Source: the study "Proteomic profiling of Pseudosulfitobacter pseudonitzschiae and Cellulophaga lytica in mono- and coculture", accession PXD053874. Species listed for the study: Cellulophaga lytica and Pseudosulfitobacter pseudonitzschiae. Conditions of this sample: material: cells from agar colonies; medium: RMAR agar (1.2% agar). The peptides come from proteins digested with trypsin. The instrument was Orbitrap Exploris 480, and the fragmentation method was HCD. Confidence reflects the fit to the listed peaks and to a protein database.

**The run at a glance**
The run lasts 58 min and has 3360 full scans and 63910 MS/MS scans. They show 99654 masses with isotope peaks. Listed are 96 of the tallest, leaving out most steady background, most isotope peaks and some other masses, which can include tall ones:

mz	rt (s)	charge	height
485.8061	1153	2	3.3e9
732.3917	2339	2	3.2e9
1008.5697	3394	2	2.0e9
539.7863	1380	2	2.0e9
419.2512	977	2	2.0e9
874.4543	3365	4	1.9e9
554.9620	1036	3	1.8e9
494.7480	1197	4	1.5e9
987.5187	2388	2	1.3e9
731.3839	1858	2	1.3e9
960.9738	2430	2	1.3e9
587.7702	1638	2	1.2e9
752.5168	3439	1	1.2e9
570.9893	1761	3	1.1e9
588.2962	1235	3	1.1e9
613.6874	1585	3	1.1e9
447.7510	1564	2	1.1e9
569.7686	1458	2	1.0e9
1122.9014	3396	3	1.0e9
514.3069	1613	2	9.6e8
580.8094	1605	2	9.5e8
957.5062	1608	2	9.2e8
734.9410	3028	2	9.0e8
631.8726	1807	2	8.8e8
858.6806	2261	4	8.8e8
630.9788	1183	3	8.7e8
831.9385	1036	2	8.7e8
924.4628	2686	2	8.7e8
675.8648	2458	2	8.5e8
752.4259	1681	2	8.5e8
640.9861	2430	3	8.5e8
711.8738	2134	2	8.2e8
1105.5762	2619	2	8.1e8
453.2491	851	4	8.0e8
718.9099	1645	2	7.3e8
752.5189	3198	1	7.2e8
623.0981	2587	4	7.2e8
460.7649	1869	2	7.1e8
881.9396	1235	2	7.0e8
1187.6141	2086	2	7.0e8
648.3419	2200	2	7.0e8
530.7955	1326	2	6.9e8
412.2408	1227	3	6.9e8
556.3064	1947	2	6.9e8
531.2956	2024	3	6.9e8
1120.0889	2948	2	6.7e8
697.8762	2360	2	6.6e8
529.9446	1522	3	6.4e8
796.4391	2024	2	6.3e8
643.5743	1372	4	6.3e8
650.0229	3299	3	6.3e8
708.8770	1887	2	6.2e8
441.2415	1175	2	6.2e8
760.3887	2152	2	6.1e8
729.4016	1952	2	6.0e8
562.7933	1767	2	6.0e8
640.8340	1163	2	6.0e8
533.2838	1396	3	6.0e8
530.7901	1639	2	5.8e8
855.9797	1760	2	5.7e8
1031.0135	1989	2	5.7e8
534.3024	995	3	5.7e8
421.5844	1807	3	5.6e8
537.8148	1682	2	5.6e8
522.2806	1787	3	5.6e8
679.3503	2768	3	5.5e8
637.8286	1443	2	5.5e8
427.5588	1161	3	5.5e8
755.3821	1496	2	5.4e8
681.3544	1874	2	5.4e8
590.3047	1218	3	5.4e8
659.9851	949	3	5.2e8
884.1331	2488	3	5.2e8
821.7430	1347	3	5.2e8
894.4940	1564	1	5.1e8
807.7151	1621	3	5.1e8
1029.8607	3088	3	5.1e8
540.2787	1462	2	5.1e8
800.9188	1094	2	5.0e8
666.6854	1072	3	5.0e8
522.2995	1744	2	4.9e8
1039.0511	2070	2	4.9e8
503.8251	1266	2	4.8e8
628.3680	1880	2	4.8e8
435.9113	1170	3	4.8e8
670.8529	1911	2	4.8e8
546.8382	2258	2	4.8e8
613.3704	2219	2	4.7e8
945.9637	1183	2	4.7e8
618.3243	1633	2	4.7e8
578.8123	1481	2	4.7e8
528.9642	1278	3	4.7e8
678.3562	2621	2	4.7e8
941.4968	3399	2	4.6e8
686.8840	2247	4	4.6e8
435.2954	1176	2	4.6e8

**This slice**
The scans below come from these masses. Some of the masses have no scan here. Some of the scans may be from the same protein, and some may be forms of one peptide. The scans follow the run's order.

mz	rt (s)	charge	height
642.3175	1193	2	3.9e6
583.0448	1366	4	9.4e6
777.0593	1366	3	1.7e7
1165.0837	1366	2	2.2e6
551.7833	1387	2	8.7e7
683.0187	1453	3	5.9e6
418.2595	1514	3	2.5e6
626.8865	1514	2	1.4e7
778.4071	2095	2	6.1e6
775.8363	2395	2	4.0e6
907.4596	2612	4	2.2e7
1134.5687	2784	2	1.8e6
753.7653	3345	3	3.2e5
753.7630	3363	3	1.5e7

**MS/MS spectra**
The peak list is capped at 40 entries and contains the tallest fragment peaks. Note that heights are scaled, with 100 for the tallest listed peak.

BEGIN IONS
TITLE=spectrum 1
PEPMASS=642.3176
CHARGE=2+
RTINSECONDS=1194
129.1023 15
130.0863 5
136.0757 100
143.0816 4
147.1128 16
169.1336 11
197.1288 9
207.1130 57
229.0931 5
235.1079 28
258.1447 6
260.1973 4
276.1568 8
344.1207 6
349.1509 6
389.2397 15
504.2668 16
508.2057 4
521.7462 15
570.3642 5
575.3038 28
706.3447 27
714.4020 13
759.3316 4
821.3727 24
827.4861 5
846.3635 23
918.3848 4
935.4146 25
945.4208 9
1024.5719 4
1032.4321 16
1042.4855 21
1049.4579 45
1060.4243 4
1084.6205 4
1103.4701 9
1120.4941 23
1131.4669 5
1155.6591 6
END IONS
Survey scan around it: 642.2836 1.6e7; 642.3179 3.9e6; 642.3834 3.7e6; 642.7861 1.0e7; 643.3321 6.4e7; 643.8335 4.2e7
Proposed sequence: AAVPVSYGDNYK, near certain, 99%
Ion assignments: [(136.0757, "immonium Y"), (846.3635, "y7"), (1120.4941, "b11-NH3"), (1042.4855, "y9"), (147.1128, "y1"), (129.1023, "y1-H2O"), (521.7462, "y9++"), (130.0863, "y1-NH3"), (759.3316, "y6"), (143.0816, "b2")]
Likely co-fragmented peptide: YANNDMADLEK, charge 2, m/z 642.28; its peaks: b2 235.1079, y2 276.1568, b3 349.1509, y3 389.2397, y4 504.2668, y5 575.3038, y6 706.3447, y7 821.3727, y8 935.4146, y9 1049.4579

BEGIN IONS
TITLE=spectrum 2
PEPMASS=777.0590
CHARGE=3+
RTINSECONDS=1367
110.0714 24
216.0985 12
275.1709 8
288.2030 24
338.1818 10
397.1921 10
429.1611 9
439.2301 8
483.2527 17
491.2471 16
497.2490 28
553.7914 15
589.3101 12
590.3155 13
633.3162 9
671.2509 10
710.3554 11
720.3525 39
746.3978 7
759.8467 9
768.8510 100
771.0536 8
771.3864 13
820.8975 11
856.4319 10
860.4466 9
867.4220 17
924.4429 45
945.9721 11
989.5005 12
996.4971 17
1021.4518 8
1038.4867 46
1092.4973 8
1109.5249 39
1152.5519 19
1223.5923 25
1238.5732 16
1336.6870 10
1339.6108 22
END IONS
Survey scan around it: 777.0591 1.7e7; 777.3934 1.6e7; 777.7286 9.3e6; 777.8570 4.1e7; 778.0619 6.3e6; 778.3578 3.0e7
Proposed sequence: ISHTFVNGHLAYENGVVSEQK, near certain, 99%
Ion assignments: [(497.2490, "b9++"), (1223.5923, "y11"), (110.0714, "immonium H"), (1152.5519, "y10"), (996.4971, "y18++"), (491.2471, "y4"), (553.7914, "b10++"), (771.3864, "parent-NH3+++"), (590.3155, "y5"), (589.3101, "b11++"), (710.3554, "y19+++"), (820.8975, "b15++"), (945.9721, "y17++"), (856.4319, "b8"), (338.1818, "b3"), (1336.6870, "y12"), (860.4466, "y8"), (275.1709, "y2"), (439.2301, "b4"), (771.0536, "parent-H2O+++"), (746.3978, "y7")]
Likely co-fragmented peptide: QSTEANGFSTEDLR, charge 2, m/z 777.86; its peaks: b2 216.0985, y2 288.2030, y6 720.3525, y7 867.4220, y8 924.4429, y9 1038.4867, y10 1109.5249, y11 1238.5732, y12 1339.6108

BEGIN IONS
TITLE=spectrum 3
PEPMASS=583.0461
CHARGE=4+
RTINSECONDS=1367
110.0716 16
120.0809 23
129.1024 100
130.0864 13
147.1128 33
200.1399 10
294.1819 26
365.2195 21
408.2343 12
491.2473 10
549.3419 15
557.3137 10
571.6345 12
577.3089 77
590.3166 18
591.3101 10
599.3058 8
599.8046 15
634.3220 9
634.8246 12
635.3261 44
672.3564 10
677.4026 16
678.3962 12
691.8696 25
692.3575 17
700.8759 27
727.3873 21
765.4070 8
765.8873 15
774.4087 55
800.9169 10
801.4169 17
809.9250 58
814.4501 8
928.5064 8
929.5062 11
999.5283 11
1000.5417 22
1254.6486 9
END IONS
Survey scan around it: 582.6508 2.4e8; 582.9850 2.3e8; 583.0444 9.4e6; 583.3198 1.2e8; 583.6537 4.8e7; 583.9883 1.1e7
Proposed sequence: ISHTFVNGHLAYENGVVSEQK, toss-up, 60%
Ion assignments: [(129.1024, "y1-H2O"), (147.1128, "y1"), (120.0809, "immonium F"), (590.3166, "y5"), (110.0716, "immonium H"), (765.8873, "y14++"), (130.0864, "y1-NH3"), (491.2473, "y4"), (672.3564, "y6-NH3")]

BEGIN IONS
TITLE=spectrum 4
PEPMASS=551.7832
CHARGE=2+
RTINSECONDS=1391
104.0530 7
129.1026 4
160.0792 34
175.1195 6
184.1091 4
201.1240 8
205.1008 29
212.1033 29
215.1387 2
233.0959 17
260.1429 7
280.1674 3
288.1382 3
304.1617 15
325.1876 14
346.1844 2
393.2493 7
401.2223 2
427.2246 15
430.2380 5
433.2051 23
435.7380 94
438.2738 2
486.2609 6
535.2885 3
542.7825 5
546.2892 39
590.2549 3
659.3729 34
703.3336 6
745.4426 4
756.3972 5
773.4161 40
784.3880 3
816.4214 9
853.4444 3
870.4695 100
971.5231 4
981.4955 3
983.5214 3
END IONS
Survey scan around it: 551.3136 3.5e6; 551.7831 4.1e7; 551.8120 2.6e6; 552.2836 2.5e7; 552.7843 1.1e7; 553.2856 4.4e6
Proposed sequence: no confident match

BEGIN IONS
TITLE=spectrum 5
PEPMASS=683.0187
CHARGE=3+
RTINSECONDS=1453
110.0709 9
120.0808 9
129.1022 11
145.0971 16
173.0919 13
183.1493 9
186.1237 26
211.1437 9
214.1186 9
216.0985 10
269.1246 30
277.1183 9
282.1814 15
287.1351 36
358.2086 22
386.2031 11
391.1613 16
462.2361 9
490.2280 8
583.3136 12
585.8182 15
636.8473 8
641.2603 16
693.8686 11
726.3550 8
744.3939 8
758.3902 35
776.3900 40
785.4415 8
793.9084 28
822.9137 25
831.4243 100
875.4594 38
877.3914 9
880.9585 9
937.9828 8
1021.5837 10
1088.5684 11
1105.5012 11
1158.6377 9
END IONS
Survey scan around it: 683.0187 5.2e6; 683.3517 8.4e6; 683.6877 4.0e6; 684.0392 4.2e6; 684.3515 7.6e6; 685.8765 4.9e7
Proposed sequence: none found

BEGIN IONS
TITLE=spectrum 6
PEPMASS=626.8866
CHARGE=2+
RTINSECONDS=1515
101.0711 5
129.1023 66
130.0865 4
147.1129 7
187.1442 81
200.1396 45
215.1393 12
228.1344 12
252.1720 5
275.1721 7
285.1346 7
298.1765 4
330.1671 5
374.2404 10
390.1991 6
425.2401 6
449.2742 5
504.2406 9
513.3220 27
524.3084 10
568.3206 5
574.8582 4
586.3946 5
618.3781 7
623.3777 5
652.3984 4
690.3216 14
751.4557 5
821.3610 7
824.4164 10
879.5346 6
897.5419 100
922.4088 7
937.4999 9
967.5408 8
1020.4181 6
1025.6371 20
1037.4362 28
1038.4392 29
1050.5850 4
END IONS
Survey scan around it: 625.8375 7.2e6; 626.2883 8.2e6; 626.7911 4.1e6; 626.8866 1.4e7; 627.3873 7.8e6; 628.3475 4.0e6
Proposed sequence: NIKPVDLVVGAK, near certain, 99%
Ion assignments: [(897.5419, "y9"), (129.1023, "y1-H2O"), (200.1396, "a2"), (513.3220, "y10++"), (1025.6371, "y10"), (228.1344, "b2"), (374.2404, "y4"), (524.3084, "int(PVDLV)"), (275.1721, "y3"), (618.3781, "parent-NH3++"), (147.1129, "y1"), (425.2401, "int(PVDL)"), (879.5346, "b8"), (586.3946, "y6"), (449.2742, "y9++"), (623.3777, "int(PVDLVV)"), (130.0865, "y1-NH3")]
Likely co-fragmented peptide: TIDTMWNNEK, charge 2, m/z 626.29; its peaks: b2 215.1393, b3 330.1671, y3 390.1991, y4 504.2406, y5 690.3216, y6 821.3610, y7 922.4088, y8 1037.4362

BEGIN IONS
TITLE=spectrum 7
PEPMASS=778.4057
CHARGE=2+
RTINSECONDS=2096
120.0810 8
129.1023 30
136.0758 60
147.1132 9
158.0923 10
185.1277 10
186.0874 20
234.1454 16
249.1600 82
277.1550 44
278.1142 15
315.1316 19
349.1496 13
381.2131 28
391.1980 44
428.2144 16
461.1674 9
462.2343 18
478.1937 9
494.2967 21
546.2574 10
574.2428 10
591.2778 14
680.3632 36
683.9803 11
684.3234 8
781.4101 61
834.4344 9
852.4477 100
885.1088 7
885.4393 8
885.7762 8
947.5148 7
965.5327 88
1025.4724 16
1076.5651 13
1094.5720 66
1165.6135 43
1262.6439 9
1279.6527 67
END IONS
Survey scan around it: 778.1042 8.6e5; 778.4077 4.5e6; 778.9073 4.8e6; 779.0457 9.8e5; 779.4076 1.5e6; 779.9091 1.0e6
Proposed sequence: LYNAELATGELFSK, near certain, 99%
Ion assignments: [(852.4477, "y8"), (965.5327, "y9"), (249.1600, "a2"), (1279.6527, "y12"), (1094.5720, "y10"), (781.4101, "y7"), (136.0758, "immonium Y"), (391.1980, "b3"), (277.1550, "b2"), (1165.6135, "y11"), (680.3632, "y6"), (129.1023, "y1-H2O"), (381.2131, "y3"), (494.2967, "y4"), (186.0874, "int(NA)"), (315.1316, "int(NAE)"), (462.2343, "b4"), (428.2144, "int(NAEL)"), (234.1454, "y2"), (278.1142, "int(YN)"), (591.2778, "b5"), (1076.5651, "y10-H2O"), (349.1496, "int(YNA)"), (158.0923, "int(NA-CO)"), (185.1277, "int(LA)"), (478.1937, "int(YNAE)"), (834.4344, "y8-H2O"), (147.1132, "y1"), (120.0810, "immonium F"), (947.5148, "y9-H2O")]

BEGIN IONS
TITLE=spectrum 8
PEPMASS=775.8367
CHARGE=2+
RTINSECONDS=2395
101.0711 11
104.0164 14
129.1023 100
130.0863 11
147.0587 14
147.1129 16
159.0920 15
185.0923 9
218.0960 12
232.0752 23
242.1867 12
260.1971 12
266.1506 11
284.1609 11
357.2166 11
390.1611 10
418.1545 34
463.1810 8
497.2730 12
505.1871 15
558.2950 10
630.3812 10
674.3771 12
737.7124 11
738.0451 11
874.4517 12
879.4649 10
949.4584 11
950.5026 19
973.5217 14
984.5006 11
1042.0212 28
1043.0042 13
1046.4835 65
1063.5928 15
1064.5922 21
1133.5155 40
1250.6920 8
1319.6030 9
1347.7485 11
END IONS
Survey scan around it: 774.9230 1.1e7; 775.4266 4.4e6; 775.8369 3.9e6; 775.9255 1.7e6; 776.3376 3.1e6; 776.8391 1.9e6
Proposed sequence: C[+71.0371]GWSPFEDYTFK, very likely, 90%
Ion assignments: [(129.1023, "y1-H2O"), (1046.4835, "y8"), (1133.5155, "y9"), (418.1545, "b3"), (232.0752, "b2"), (147.1129, "y1"), (505.1871, "b4"), (159.0920, "immonium W"), (147.0587, "a1"), (130.0863, "y1-NH3"), (558.2950, "y4"), (390.1611, "a3"), (1319.6030, "y10")]

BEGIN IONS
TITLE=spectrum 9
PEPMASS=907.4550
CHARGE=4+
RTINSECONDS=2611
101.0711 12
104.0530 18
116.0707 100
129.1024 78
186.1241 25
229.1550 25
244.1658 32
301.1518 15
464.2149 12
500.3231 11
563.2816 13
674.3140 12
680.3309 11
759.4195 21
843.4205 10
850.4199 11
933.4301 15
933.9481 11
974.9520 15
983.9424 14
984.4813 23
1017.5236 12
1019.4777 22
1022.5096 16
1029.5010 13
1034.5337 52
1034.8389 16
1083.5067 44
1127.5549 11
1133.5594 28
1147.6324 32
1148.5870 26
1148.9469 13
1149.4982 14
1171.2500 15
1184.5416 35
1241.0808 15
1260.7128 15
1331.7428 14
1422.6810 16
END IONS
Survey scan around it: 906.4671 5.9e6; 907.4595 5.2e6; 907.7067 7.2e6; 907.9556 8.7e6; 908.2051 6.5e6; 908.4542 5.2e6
Proposed sequence: unassigned

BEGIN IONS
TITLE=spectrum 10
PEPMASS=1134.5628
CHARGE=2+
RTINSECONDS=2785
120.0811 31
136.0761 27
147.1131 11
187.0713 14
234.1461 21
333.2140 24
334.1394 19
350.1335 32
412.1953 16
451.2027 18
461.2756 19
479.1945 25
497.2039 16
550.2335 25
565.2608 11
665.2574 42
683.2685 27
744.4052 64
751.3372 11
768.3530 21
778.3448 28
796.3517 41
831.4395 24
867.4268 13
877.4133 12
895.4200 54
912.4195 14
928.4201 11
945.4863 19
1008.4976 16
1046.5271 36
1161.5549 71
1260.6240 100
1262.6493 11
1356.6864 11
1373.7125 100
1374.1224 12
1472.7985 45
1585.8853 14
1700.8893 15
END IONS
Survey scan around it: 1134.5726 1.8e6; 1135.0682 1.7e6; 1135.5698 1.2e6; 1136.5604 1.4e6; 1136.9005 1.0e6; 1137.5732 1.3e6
Proposed sequence: EGYFADLVIVDTNSPWQVSK, near certain, 99%
Ion assignments: [(1260.6240, "y11"), (1373.7125, "y12"), (1161.5549, "y10"), (744.4052, "y6"), (895.4200, "b8"), (665.2574, "b6-H2O"), (796.3517, "b7"), (1046.5271, "y9"), (350.1335, "b3"), (120.0811, "immonium F"), (778.3448, "b7-H2O"), (683.2685, "b6"), (136.0761, "immonium Y"), (479.1945, "b4-H2O"), (550.2335, "b5-H2O"), (831.4395, "y7"), (333.2140, "y3"), (234.1461, "y2"), (768.3530, "a7"), (945.4863, "y8"), (334.1394, "int(FAD)"), (461.2756, "y4"), (497.2039, "b4"), (412.1953, "int(PWQ)"), (1008.4976, "b9"), (1700.8893, "y15"), (187.0713, "b2"), (867.4268, "a8"), (877.4133, "b8-H2O"), (1356.6864, "y12-NH3"), (147.1131, "y1")]

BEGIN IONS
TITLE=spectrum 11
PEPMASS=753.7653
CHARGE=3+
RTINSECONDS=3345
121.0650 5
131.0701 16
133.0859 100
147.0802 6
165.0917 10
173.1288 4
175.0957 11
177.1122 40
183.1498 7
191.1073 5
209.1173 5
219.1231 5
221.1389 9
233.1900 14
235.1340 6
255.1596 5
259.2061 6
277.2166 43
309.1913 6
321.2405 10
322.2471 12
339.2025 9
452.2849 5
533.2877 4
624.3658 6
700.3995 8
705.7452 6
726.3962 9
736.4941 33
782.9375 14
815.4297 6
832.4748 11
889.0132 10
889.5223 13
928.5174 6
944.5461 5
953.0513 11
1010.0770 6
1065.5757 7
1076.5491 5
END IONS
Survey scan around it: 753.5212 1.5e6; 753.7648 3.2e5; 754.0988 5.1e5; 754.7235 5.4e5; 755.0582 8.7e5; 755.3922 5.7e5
Proposed sequence: GSPLQLVLSSVLHIDAPTGNIK, very likely, 90%
Ion assignments: [(782.9375, "y15++"), (889.5223, "y17++ isotope"), (953.0513, "y18++"), (832.4748, "y16++"), (889.0132, "y17++"), (726.3962, "y14++"), (700.3995, "y7"), (1065.5757, "y10"), (815.4297, "y8"), (928.5174, "y9"), (705.7452, "y20+++"), (944.5461, "y18-NH3++"), (533.2877, "y10++")]

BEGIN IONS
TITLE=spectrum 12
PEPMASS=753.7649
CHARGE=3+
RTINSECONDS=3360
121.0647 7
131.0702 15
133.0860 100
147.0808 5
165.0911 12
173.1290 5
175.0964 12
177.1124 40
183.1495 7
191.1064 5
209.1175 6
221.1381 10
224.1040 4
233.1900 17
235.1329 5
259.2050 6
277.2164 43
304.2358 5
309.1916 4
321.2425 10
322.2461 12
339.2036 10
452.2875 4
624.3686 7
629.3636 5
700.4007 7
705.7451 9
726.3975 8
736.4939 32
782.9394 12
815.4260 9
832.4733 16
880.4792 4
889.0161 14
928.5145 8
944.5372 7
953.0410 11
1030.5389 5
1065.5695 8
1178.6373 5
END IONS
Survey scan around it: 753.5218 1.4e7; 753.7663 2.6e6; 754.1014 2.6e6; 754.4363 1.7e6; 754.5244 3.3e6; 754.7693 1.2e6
Same precursor as scan 11 and at about the same time. The peaks in common include that scan's y9, y10, y14++, y15++, y16++, y17++, y18++ and y20+++.
Proposed sequence: GSPLQLVLSSVLHIDAPTGNIK, near certain, 99%
Ion assignments: [(832.4733, "y16++"), (889.0161, "y17++"), (782.9394, "y15++"), (953.0410, "y18++"), (339.2036, "int(PLQ)"), (815.4260, "y8"), (705.7451, "y20+++"), (928.5145, "y9"), (726.3975, "y14++"), (1065.5695, "y10"), (700.4007, "y7"), (944.5372, "y18-NH3++"), (629.3636, "y6"), (452.2875, "int(PLQL)"), (224.1040, "b3-H2O")]

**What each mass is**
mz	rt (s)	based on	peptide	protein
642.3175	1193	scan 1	AAVPVSYGDNYK	ABC3 transporter permease protein domain-containing protein (F0RA68)
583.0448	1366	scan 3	ISHTFVNGHLAYENGVVSEQK (uncertain)	Dihydroorotase, multifunctional complex type (F0RE58), if the peptide is right
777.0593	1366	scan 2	ISHTFVNGHLAYENGVVSEQK	Dihydroorotase, multifunctional complex type (F0RE58)
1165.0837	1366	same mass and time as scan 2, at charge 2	ISHTFVNGHLAYENGVVSEQK	Dihydroorotase, multifunctional complex type (F0RE58)
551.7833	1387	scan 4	unassigned	-
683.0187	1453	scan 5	unassigned	-
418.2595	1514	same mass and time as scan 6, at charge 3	NIKPVDLVVGAK	ABC3 transporter permease protein domain-containing protein (F0RA68)
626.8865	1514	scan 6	NIKPVDLVVGAK	ABC3 transporter permease protein domain-containing protein (F0RA68)
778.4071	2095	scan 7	LYNAELATGELFSK	ABC3 transporter permease protein domain-containing protein (F0RA68)
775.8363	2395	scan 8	C[+71.0371]GWSPFEDYTFK	Dihydroorotase, multifunctional complex type (F0RE58)
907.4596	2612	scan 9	unassigned	-
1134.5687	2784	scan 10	EGYFADLVIVDTNSPWQVSK	Dihydroorotase, multifunctional complex type (F0RE58)
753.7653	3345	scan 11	GSPLQLVLSSVLHIDAPTGNIK	ABC3 transporter permease protein domain-containing protein (F0RA68)
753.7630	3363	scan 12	GSPLQLVLSSVLHIDAPTGNIK	ABC3 transporter permease protein domain-containing protein (F0RA68)

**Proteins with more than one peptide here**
- Scans 1, 6, 7, 11 and 12: 4 peptides of ABC3 transporter permease protein domain-containing protein (Celly_1588, F0RA68). These scans cover residues 49-82, 97-108 and 122-135 of its 402 residues.
- Scans 2, 8 and 10: 3 peptides of Dihydroorotase, multifunctional complex type (Celly_0991, F0RE58). These scans cover residues 375-394, 401-412 and 415-435 of its 444 residues. Scan 3 may belong here too.